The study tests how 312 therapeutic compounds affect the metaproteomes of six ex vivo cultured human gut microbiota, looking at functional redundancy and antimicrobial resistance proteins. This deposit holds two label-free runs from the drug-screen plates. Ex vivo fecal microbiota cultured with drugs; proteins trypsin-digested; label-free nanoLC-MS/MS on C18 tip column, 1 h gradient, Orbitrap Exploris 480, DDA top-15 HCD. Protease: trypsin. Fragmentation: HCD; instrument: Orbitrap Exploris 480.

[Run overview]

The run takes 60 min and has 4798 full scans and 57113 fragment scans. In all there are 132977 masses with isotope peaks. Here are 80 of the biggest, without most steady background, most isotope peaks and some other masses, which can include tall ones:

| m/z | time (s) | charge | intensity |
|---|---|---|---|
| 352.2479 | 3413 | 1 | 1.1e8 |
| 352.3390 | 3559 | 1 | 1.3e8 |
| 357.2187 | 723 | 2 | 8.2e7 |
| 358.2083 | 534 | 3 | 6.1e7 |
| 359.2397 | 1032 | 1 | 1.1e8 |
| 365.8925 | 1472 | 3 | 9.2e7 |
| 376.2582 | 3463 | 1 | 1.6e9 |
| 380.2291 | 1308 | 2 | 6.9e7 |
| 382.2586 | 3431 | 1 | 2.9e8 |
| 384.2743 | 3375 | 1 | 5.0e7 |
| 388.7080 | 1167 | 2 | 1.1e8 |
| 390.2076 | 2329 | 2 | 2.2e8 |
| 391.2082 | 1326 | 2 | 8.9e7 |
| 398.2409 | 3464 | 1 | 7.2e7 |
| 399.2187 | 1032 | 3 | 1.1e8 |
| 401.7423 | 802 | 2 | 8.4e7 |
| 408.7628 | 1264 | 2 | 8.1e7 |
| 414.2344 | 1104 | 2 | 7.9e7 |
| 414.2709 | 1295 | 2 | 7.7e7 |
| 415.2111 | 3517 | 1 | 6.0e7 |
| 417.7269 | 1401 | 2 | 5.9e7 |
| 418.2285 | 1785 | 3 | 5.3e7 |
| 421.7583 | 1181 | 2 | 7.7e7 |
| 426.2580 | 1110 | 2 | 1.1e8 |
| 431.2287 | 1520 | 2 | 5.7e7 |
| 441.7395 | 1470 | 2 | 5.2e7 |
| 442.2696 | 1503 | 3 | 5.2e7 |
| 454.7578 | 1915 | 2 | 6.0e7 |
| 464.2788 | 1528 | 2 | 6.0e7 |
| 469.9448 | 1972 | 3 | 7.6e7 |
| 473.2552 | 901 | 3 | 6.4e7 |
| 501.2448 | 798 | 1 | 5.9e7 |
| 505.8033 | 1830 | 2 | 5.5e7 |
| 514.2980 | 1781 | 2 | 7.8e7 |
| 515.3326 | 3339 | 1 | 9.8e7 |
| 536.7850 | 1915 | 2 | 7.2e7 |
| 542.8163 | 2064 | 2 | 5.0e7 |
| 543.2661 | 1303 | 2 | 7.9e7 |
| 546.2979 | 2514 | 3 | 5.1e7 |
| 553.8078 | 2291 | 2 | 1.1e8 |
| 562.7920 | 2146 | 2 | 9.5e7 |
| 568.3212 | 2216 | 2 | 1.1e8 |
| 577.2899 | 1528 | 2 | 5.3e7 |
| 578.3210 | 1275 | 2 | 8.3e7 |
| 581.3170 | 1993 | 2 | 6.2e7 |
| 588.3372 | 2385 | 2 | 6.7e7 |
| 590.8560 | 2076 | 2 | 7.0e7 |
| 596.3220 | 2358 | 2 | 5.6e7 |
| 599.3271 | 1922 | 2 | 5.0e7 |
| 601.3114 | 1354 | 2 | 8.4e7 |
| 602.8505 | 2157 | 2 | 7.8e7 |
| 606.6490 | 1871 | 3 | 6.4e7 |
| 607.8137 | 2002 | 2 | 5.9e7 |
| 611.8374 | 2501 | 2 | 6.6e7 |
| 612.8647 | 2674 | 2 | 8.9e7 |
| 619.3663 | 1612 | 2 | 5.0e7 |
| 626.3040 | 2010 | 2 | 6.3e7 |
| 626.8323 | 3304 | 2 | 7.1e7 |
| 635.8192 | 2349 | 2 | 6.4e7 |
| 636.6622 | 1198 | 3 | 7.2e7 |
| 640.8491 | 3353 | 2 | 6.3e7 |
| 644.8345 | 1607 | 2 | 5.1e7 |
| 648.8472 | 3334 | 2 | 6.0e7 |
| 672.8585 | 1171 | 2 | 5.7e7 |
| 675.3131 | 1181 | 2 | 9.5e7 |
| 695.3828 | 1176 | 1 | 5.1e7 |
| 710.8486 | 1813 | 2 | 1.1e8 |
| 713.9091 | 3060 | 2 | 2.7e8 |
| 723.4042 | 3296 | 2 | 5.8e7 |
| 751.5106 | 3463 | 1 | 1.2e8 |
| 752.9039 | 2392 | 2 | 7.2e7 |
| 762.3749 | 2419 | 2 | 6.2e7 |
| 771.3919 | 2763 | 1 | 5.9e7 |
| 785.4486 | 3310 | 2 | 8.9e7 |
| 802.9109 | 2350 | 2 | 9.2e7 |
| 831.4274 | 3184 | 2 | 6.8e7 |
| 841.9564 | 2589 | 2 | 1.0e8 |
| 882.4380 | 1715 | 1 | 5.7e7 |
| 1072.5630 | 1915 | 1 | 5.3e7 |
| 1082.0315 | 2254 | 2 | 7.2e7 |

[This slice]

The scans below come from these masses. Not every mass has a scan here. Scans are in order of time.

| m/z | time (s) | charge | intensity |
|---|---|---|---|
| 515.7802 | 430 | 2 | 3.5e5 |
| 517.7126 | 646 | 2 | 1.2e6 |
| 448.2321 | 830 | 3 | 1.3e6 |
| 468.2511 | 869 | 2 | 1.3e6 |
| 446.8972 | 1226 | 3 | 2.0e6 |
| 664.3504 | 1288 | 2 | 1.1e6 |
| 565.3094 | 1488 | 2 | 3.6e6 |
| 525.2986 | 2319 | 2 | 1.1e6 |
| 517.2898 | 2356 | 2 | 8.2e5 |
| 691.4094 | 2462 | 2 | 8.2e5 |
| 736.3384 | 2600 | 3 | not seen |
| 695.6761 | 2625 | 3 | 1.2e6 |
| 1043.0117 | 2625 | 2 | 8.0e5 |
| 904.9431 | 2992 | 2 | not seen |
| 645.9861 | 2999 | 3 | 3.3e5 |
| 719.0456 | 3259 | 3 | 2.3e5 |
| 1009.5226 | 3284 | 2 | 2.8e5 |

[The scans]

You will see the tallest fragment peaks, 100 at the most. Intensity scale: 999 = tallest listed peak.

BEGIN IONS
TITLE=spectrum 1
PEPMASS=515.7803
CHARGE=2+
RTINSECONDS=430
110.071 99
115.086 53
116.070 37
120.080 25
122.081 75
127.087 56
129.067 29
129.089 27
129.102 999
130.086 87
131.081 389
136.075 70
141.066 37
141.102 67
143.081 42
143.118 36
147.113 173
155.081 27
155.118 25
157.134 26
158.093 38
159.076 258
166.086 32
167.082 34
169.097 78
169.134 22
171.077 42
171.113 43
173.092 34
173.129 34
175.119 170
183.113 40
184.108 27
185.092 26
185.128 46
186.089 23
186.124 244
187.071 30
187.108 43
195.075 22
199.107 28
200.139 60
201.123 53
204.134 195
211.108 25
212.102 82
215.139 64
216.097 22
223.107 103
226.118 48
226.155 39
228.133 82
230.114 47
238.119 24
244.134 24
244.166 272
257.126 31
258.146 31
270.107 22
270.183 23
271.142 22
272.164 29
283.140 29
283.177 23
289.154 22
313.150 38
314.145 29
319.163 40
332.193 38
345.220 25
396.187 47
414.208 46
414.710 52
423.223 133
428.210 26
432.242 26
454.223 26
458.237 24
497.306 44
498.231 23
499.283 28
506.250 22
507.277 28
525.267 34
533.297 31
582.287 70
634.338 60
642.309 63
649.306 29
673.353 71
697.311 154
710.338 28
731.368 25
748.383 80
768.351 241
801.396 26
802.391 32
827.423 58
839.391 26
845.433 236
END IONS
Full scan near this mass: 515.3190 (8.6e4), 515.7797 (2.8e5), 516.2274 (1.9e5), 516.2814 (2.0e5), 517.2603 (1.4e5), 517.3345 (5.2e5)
Possible sequences: {"GKPNTTLDGK": "confident"}
Labelled peaks:
129.102  y1-H2O
130.086  y1-NH3
147.113  y1
169.097  b2-NH3
186.124  b2
187.108  y2-NH3
204.134  y2
258.146  y5-H2O 2+
283.177  b3
313.150  internal PNT
319.163  y3
414.208  b8 2+
414.710  y8-NH3 2+
423.223  y8 2+
432.242  y4
533.297  y5
582.287  b6-NH3
634.338  y6
642.309  internal PNTTLD
731.368  y7-NH3
748.383  y7
827.423  b8
845.433  y8

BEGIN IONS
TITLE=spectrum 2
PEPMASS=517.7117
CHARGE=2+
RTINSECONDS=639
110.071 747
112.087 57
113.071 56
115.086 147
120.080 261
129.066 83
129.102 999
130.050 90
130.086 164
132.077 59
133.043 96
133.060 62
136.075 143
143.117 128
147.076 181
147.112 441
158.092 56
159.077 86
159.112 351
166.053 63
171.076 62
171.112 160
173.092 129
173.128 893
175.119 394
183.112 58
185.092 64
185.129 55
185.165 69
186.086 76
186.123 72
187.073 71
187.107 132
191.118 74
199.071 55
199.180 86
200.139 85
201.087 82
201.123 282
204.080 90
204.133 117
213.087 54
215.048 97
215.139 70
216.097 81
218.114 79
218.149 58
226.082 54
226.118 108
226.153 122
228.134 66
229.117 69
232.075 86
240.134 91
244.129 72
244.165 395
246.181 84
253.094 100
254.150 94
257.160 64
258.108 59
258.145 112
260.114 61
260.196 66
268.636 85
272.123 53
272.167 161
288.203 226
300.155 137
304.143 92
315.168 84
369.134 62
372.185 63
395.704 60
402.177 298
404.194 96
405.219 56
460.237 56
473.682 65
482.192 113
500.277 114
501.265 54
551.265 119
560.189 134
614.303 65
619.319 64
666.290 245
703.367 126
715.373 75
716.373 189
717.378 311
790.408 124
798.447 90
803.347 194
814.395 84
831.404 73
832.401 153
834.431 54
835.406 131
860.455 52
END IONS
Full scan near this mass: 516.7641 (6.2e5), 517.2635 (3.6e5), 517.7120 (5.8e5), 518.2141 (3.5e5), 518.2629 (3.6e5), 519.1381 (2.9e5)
Possible sequences: {"AC[Carbamidomethyl]HDFC[Carbamidomethyl]PK": "confident"}
Labelled peaks:
110.071  imm(H)
120.080  imm(F)
129.102  y1-H2O
130.086  y1-NH3
133.043  imm(C(cam))
147.112  y1
204.080  a2
226.153  y2-H2O
232.075  b2
244.165  y2
369.134  b3
402.177  y6 2+
404.194  y3
473.682  y7-NH3 2+
482.192  y7 2+
551.265  y4
560.189  internal C[Carbamidomethyl]HDF
666.290  y5
803.347  y6

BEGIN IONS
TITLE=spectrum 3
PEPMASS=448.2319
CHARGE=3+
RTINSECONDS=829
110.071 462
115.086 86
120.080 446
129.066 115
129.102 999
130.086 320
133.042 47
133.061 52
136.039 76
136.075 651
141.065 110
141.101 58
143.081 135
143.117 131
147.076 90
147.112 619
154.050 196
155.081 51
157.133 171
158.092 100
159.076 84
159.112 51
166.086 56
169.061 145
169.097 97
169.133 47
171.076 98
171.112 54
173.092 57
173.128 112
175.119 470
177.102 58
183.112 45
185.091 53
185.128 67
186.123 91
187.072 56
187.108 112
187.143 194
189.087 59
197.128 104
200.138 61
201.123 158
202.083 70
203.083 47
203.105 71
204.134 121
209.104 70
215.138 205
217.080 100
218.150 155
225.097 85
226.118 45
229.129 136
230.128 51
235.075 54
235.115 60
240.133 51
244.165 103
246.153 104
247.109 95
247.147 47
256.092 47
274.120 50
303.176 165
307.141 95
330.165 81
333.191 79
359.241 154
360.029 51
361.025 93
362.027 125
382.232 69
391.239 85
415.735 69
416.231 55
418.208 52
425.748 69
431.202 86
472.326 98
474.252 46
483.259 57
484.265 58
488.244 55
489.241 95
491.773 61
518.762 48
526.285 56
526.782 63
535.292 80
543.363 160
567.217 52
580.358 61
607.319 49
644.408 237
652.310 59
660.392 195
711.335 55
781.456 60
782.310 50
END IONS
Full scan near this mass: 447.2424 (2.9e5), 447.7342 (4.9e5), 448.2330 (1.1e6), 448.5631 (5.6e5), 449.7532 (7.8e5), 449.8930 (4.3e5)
Possible sequences: {"EGSSNSHTAILAR": "fairly confident"}
Labelled peaks:
110.071  imm(H)
158.092  y1-NH3
159.076  a2
169.061  b2-H2O
175.119  y1
187.072  b2
229.129  y2-NH3
246.153  y2
256.092  b3-H2O
359.241  y3
382.232  y7-H2O 2+
391.239  y7 2+
425.748  y8-H2O 2+
472.326  y4
483.259  y9-NH3 2+
491.773  y9 2+
526.285  y10-H2O 2+
526.782  y10-NH3 2+
535.292  y10 2+
543.363  y5
607.319  y12 2+
644.408  y6
781.456  y7
782.310  b8-H2O

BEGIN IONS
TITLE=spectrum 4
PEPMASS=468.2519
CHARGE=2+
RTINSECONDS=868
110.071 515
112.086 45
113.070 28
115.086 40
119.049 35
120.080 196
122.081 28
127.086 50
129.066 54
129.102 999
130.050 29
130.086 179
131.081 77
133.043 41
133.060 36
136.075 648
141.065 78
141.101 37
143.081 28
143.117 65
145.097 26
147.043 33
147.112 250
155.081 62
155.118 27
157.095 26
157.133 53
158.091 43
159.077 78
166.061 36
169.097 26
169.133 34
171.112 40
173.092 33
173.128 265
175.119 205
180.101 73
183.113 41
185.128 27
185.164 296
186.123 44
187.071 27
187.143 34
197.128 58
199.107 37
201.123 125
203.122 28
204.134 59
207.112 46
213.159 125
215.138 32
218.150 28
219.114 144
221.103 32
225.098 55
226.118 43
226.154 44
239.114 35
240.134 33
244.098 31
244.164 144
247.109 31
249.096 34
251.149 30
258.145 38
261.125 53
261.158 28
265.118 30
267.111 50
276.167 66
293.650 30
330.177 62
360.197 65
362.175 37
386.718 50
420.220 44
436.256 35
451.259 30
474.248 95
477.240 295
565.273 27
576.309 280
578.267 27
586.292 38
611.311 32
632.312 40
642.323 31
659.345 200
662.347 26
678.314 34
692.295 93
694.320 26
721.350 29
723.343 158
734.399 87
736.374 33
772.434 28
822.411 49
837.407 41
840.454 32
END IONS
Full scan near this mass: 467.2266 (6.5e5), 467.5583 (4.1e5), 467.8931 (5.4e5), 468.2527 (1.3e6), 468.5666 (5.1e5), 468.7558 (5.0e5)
Possible sequences: {"VLM[Oxidation]VGGSTR": "confident"}
Labelled peaks:
112.086  imm(R-NH3)
158.091  y1-NH3
175.119  y1
185.164  a2
213.159  b2
276.167  y2
330.177  y7-CH4SO 2+
360.197  b3
362.175  y7 2+
420.220  y4
436.256  p-CH4SO 2+
477.240  y5
576.309  y6
642.323  b7-H2O
659.345  y7-CH4SO
723.343  y7
772.434  y8-CH4SO

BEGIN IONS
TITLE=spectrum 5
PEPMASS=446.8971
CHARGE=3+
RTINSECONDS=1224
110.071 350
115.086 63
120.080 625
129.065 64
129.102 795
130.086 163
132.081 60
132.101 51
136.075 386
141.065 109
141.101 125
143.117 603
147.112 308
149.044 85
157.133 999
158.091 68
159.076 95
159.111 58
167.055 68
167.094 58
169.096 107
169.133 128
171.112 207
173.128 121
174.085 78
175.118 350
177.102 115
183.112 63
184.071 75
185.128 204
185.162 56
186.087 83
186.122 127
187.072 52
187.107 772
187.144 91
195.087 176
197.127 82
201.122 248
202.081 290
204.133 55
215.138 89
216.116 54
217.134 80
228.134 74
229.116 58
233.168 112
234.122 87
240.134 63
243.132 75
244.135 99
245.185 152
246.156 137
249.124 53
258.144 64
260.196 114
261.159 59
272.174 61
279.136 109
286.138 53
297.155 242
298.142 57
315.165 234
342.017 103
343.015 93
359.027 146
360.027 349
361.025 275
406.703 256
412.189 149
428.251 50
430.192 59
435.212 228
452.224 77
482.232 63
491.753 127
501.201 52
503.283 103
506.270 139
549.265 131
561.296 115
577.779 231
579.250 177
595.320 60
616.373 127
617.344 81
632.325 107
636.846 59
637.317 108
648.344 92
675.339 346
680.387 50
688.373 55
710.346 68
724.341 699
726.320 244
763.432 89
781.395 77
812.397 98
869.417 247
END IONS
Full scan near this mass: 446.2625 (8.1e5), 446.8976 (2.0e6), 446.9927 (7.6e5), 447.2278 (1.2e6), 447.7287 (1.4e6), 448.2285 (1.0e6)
Possible sequences: unknown

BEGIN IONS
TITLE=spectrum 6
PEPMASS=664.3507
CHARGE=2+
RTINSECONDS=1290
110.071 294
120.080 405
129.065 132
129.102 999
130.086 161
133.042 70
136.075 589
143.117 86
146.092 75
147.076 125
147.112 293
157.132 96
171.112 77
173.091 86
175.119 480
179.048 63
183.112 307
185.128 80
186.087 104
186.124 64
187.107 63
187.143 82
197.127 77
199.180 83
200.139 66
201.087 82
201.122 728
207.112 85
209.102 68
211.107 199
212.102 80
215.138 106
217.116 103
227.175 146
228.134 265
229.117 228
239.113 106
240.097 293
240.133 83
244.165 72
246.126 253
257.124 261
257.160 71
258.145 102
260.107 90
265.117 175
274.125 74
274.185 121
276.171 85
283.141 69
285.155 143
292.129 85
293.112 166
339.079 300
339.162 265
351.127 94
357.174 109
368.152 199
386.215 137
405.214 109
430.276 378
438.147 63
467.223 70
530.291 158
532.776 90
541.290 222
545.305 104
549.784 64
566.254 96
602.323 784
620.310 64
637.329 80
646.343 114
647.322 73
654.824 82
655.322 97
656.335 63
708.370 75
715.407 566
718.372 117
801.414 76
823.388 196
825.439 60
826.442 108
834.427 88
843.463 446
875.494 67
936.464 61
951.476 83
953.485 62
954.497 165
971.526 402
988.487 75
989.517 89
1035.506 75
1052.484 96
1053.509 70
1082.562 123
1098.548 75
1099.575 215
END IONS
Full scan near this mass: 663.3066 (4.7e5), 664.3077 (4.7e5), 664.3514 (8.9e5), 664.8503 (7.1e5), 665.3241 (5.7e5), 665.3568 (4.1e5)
Possible sequences: {"EVQQQLGDGVVR": "confident"}
Labelled peaks:
175.119  y1
201.122  a2
211.107  b2-H2O
229.117  b2
257.160  y2-NH3
274.185  y2
339.162  b3-H2O
357.174  b3
430.276  y4
467.223  b4-H2O
541.290  y10-H2O 2+
545.305  y5
602.323  y6
708.370  b6-H2O
715.407  y7
826.442  y8-NH3
843.463  y8
954.497  y9-NH3
971.526  y9
1082.562  y10-NH3
1099.575  y10

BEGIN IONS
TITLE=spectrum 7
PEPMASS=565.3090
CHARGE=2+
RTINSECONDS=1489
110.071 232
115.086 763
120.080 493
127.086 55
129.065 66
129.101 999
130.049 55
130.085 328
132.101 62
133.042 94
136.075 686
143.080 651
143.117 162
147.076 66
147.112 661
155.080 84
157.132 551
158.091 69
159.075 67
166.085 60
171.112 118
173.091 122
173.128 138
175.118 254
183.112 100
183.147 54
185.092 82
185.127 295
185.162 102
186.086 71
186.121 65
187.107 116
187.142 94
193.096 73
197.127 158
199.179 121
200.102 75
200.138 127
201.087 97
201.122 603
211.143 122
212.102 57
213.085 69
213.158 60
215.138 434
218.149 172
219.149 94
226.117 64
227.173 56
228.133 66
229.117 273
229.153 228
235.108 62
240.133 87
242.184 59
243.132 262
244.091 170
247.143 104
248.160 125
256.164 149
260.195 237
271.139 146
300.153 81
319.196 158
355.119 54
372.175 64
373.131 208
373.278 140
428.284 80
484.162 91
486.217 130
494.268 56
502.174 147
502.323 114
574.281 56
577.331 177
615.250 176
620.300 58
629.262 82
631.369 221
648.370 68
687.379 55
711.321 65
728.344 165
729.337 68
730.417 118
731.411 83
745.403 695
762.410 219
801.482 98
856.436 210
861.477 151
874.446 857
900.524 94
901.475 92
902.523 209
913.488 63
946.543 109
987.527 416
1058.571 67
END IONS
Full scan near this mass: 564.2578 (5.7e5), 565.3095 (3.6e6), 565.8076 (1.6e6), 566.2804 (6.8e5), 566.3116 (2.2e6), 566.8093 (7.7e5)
Possible sequences: {"AALENEEIIK": "confident"}
Labelled peaks:
115.086  a2
129.101  y1-H2O
130.085  y1-NH3
143.080  b2
147.112  y1
242.184  y2-H2O
256.164  b3
260.195  y2
355.119  internal ENE-H2O
372.175  internal EEI
373.131  internal ENE
373.278  y3
486.217  internal LENE
494.268  y8 2+
502.174  internal ENEE
502.323  y4
745.403  y6
856.436  y7-H2O
874.446  y7
987.527  y8
1058.571  y9

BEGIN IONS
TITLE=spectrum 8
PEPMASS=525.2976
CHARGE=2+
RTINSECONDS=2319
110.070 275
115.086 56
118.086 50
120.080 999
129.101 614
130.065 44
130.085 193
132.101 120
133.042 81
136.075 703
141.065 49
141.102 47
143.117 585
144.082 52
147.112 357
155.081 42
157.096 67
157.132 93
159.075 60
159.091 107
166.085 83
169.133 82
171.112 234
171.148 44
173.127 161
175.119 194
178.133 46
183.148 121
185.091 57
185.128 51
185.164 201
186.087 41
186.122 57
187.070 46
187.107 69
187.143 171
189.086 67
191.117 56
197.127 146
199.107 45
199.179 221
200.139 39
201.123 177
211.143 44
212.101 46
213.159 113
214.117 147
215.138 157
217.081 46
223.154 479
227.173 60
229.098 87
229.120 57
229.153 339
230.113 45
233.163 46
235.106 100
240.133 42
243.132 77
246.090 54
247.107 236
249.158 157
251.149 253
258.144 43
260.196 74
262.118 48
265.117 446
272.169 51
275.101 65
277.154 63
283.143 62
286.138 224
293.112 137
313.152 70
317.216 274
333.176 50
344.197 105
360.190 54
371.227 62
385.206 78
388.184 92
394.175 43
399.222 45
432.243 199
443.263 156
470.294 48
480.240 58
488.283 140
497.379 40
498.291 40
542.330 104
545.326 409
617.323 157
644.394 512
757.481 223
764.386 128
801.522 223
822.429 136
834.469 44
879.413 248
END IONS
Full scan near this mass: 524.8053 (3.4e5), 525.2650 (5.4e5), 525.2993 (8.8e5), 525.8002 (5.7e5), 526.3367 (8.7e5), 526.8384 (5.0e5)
Possible sequences: {"EYIVLDGLK": "confident"}
Labelled peaks:
129.101  y1-H2O
130.085  y1-NH3
136.075  imm(Y)
147.112  y1
260.196  y2
265.117  a2
275.101  b2-H2O
286.138  internal LDG
293.112  b2
317.216  y3
385.206  internal VLDG
388.184  b3-H2O
399.222  internal LDGL
432.243  y4
545.326  y5
644.394  y6
757.481  y7

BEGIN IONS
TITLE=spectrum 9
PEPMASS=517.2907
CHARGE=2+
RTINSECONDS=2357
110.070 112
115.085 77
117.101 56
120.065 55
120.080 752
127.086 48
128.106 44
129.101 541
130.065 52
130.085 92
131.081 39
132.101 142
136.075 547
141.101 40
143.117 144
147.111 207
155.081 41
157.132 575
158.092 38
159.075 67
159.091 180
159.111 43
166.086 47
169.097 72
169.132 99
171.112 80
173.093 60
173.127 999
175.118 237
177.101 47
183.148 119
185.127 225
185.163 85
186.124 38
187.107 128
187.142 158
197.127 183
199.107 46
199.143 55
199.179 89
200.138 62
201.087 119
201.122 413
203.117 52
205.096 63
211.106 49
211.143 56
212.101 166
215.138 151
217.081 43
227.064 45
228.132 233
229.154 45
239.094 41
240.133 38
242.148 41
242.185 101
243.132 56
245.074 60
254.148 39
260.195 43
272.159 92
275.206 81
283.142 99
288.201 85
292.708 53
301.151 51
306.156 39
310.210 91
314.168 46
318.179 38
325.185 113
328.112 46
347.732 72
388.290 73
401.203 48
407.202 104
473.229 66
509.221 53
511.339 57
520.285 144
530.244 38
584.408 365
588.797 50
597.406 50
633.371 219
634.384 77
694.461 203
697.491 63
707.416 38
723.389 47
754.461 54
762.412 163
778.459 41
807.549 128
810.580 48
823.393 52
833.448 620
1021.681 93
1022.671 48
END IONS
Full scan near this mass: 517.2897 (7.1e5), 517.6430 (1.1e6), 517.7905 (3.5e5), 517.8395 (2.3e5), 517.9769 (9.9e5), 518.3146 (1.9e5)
Possible sequences: {"SIAEIITMR": "confident"}
Labelled peaks:
158.092  y1-NH3
173.127  a2
175.118  y1
201.122  b2
254.148  b3-H2O
272.159  b3
306.156  y2
401.203  b4
407.202  y3
520.285  y4
633.371  y5
762.412  y6
833.448  y7
Likely also present: ALEDTPNLLPVLKK, charge 3, m/z 517.64; its peaks: y1 147.111, b2 185.127, y2 275.206, b3 314.168, y3 388.290, b5 530.244, y5 584.408, y6 697.491, y7 810.580

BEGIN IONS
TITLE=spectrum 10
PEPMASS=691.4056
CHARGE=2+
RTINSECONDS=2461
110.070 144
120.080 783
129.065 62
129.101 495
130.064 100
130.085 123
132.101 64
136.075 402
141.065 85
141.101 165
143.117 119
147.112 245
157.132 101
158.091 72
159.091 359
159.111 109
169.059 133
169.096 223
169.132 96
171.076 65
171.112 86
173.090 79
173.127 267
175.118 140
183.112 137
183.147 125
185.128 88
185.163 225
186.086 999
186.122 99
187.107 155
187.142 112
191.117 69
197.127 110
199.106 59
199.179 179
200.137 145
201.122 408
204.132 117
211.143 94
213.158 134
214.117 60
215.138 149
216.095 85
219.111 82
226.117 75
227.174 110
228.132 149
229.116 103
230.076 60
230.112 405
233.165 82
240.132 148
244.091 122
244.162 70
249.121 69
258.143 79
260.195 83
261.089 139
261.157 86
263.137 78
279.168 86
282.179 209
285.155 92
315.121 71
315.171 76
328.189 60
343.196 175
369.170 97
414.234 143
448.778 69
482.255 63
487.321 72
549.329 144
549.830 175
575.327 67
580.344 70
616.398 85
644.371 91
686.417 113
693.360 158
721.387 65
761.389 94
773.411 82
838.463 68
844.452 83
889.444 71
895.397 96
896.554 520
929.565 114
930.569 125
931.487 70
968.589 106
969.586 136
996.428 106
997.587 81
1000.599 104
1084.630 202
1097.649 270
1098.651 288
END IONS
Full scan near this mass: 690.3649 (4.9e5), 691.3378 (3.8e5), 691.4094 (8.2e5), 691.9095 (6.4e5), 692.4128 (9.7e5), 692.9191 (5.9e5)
Possible sequences: {"ANVPAAELGSIVIK": "confident"}
Labelled peaks:
129.101  y1-H2O
130.085  y1-NH3
147.112  y1
158.091  a2
169.059  b2-NH3
186.086  b2
260.195  y2
285.155  b3
549.329  y11 2+
549.830  y11 2+ M+1
616.398  y6
929.565  y9
930.569  y9 M+1
1000.599  y10
1097.649  y11
1098.651  y11 M+1

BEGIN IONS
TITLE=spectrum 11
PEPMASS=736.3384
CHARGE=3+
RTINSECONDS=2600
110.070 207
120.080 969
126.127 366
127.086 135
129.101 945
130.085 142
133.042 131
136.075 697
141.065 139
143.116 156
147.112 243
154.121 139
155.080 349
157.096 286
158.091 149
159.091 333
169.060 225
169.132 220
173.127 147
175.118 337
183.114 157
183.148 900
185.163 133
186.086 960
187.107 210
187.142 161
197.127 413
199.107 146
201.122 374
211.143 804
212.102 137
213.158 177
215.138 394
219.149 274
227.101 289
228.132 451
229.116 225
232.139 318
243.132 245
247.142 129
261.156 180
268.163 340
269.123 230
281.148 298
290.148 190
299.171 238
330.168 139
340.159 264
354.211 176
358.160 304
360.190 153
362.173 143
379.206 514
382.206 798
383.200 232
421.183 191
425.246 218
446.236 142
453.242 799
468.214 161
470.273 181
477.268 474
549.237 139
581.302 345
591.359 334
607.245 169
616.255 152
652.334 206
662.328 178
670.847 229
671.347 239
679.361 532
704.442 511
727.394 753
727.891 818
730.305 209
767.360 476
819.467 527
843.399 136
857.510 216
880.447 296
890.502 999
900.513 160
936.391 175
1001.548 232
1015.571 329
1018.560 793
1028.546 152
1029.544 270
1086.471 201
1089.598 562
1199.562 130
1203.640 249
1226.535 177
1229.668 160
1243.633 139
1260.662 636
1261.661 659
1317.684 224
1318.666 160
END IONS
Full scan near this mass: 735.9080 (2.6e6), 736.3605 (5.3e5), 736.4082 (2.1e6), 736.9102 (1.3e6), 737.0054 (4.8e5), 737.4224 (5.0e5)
Possible sequences: {"GVAAFVPEWNAENC[Carbamidomethyl]IQC[Carbamidomethyl]NK": "fairly confident"}
Labelled peaks:
120.080  imm(F)
129.101  a2
130.085  y1-NH3
133.042  imm(C(cam))
147.112  y1
157.096  b2
159.091  imm(W)
228.132  b3
261.156  y2
299.171  b4
421.183  y3
446.236  b5
549.237  y4
662.328  y5
936.391  y7

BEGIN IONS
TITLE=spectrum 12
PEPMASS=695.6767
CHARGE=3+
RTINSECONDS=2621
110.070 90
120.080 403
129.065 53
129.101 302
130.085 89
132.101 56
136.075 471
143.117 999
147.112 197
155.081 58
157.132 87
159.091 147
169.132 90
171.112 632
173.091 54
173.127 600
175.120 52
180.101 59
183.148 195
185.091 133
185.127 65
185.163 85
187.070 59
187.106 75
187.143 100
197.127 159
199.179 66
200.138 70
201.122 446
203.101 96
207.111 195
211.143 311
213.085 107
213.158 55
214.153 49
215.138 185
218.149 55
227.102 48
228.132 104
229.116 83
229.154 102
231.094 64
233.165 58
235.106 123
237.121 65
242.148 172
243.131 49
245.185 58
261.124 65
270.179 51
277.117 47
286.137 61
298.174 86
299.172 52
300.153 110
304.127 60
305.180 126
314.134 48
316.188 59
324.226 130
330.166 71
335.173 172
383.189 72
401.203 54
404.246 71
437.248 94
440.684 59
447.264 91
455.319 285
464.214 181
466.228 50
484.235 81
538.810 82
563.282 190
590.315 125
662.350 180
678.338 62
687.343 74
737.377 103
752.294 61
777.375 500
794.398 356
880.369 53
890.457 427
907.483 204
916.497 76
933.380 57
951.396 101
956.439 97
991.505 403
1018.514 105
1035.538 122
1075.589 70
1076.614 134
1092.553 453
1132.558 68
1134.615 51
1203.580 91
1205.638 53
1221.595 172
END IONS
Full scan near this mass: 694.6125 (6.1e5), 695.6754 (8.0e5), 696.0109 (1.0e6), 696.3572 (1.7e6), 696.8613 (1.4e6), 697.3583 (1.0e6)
Possible sequences: {"TVESDGYQAVQLGFGEVSAK": "confident"}
Labelled peaks:
120.080  imm(F)
129.101  y1-H2O
130.085  y1-NH3
136.075  imm(Y)
147.112  y1
173.127  a2
200.138  y2-H2O
201.122  b2
218.149  y2
286.137  internal GEV
305.180  y3
330.166  b3
404.246  y4
590.315  y6
737.377  y7
752.294  b7
777.375  y8-NH3
794.398  y8
880.369  b8
890.457  y9-NH3
907.483  y9
933.380  b9-H2O
951.396  b9
1018.514  y10-NH3
1035.538  y10
1134.615  y11
1205.638  y12

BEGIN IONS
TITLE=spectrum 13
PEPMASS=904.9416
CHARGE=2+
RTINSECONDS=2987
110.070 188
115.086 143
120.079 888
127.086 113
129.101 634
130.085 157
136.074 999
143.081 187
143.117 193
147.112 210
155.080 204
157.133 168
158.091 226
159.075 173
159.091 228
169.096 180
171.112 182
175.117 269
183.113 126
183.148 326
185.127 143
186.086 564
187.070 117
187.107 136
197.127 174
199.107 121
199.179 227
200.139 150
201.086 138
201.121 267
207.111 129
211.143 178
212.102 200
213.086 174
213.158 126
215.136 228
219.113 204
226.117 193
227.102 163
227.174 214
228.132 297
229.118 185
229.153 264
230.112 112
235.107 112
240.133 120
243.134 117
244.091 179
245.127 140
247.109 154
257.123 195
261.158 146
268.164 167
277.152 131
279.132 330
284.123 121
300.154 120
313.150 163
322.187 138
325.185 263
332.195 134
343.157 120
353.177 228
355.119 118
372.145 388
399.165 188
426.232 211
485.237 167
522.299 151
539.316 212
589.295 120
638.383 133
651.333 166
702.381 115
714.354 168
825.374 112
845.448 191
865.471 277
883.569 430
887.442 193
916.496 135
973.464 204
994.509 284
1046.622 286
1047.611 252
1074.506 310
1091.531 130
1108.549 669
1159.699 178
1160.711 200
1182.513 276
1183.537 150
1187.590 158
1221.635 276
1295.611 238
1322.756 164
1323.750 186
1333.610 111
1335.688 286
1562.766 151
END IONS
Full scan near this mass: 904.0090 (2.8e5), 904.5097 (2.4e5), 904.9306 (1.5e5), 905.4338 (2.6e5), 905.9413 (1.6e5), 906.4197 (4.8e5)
Possible sequences: {"AASDENLNETLETVFR": "confident"}
Labelled peaks:
115.086  a2
120.079  imm(F)
143.081  b2
158.091  y1-NH3
175.117  y1
212.102  b3-H2O
230.112  b3
322.187  y2
522.299  y4
651.333  y5
825.374  y14-NH3 2+
865.471  y7
994.509  y8
1091.531  y9-NH3
1108.549  y9
1221.635  y10
1335.688  y11

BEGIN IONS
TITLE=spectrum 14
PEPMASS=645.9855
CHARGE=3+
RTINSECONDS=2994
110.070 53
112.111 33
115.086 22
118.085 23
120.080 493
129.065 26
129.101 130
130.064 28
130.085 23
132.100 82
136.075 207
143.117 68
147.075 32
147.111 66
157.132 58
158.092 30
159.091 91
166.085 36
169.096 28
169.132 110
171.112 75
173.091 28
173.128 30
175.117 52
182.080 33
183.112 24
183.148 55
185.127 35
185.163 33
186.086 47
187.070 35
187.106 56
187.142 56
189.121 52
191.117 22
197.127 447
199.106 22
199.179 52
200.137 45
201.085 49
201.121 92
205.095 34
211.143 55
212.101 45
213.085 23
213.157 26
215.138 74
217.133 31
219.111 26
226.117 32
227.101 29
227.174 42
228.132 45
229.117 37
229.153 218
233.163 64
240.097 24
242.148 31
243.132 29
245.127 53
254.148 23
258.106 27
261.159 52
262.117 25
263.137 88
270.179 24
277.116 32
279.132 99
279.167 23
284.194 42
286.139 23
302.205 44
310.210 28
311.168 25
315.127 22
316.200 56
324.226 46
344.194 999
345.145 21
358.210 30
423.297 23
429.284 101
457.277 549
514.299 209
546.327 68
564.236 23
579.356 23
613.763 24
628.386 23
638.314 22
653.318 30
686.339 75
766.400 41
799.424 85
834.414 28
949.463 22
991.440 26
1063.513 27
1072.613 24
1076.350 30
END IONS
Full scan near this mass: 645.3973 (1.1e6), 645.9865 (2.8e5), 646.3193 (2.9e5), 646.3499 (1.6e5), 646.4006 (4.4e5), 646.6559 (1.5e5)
Possible sequences: {"NAEQSFAFEILNDPNVK": "tentative"}
Labelled peaks:
120.080  imm(F)
129.101  y1-H2O
130.085  y1-NH3
147.111  y1
158.092  a2
186.086  b2
229.153  y2-NH3
311.168  internal PNV
315.127  b3
457.277  y4
686.339  y6
799.424  y7

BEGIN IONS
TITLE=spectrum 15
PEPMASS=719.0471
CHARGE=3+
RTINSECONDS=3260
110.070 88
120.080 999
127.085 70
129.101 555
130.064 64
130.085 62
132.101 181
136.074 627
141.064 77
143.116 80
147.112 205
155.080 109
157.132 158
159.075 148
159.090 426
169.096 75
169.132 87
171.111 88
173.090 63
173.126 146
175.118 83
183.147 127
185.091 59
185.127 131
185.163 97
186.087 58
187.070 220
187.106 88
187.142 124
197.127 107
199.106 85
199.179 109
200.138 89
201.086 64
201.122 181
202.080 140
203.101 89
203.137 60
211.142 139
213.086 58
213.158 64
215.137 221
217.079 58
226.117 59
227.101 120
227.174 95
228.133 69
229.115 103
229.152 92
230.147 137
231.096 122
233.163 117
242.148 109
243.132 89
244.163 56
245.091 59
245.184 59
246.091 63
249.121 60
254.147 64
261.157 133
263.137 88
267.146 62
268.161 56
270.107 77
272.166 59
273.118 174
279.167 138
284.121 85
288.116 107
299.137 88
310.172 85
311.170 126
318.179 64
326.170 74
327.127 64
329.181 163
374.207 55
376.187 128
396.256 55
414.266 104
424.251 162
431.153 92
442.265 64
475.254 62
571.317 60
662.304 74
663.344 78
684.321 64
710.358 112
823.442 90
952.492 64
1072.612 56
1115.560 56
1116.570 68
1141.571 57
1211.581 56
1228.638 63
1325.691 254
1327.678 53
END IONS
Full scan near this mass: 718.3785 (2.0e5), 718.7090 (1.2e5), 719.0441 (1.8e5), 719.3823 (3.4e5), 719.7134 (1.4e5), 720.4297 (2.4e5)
Possible sequences: {"ADTEALTKPLYELSAELYK": "confident"}
Labelled peaks:
129.101  y1-H2O
130.085  y1-NH3
136.074  imm(Y)
147.112  y1
159.075  a2
187.070  b2
270.107  b3-H2O
288.116  b3
310.172  y2
663.344  y11 2+
684.321  b7-H2O
710.358  y6
823.442  y7
952.492  y8
1115.560  y9
1116.570  y9 M+1
1228.638  y10
1325.691  y11

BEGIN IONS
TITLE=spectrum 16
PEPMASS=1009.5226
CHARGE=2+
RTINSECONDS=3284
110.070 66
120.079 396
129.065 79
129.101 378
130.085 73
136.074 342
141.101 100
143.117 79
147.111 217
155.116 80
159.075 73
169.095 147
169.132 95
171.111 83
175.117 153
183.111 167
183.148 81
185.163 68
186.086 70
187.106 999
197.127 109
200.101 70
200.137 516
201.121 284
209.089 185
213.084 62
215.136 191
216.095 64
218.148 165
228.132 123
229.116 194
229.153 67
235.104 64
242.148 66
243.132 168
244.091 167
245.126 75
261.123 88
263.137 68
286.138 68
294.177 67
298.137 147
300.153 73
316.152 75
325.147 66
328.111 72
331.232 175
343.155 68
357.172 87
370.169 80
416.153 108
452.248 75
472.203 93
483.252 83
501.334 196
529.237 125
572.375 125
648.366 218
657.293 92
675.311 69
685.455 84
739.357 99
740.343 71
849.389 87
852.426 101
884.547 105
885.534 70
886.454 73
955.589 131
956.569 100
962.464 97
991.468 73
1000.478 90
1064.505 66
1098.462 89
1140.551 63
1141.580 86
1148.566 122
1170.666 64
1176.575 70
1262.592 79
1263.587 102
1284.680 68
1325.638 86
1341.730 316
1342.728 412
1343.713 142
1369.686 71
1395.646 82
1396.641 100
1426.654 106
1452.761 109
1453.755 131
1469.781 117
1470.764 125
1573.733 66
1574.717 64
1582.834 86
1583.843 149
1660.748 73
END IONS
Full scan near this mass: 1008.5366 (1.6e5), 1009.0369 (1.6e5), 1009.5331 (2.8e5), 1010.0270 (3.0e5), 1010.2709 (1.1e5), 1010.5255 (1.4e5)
Possible sequences: {"GAGTM[Oxidation]LKGDDTAAQLAGILAK": "fairly confident"}
Labelled peaks:
129.065  b2
129.101  y1-H2O
130.085  y1-NH3
147.111  y1
186.086  b3
200.137  y2-H2O
201.121  y2-NH3
218.148  y2
331.232  y3
370.169  b5-CH4SO
416.153  b5-H2O
483.252  b6-CH4SO
501.334  y5
529.237  b6-H2O
572.375  y6
685.455  y7
884.547  y9
955.589  y10
1343.713  y14
1574.717  b17

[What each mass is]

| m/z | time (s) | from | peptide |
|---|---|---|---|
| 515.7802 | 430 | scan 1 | GKPNTTLDGK |
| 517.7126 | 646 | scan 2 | AC[Carbamidomethyl]HDFC[Carbamidomethyl]PK |
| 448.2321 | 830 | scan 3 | EGSSNSHTAILAR |
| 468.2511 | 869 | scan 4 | VLM[Oxidation]VGGSTR |
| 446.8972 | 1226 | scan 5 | not assigned |
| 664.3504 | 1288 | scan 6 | EVQQQLGDGVVR |
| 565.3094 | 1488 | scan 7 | AALENEEIIK |
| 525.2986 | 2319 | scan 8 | EYIVLDGLK |
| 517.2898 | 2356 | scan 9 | SIAEIITMR |
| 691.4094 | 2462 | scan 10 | ANVPAAELGSIVIK |
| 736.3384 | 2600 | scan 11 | GVAAFVPEWNAENC[Carbamidomethyl]IQC[Carbamidomethyl]NK |
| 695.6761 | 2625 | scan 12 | TVESDGYQAVQLGFGEVSAK |
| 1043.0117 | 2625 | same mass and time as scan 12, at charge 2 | TVESDGYQAVQLGFGEVSAK |
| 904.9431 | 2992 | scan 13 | AASDENLNETLETVFR |
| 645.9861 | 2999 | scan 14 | NAEQSFAFEILNDPNVK (only a guess) |
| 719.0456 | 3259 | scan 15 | ADTEALTKPLYELSAELYK |
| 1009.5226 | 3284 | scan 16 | GAGTM[Oxidation]LKGDDTAAQLAGILAK |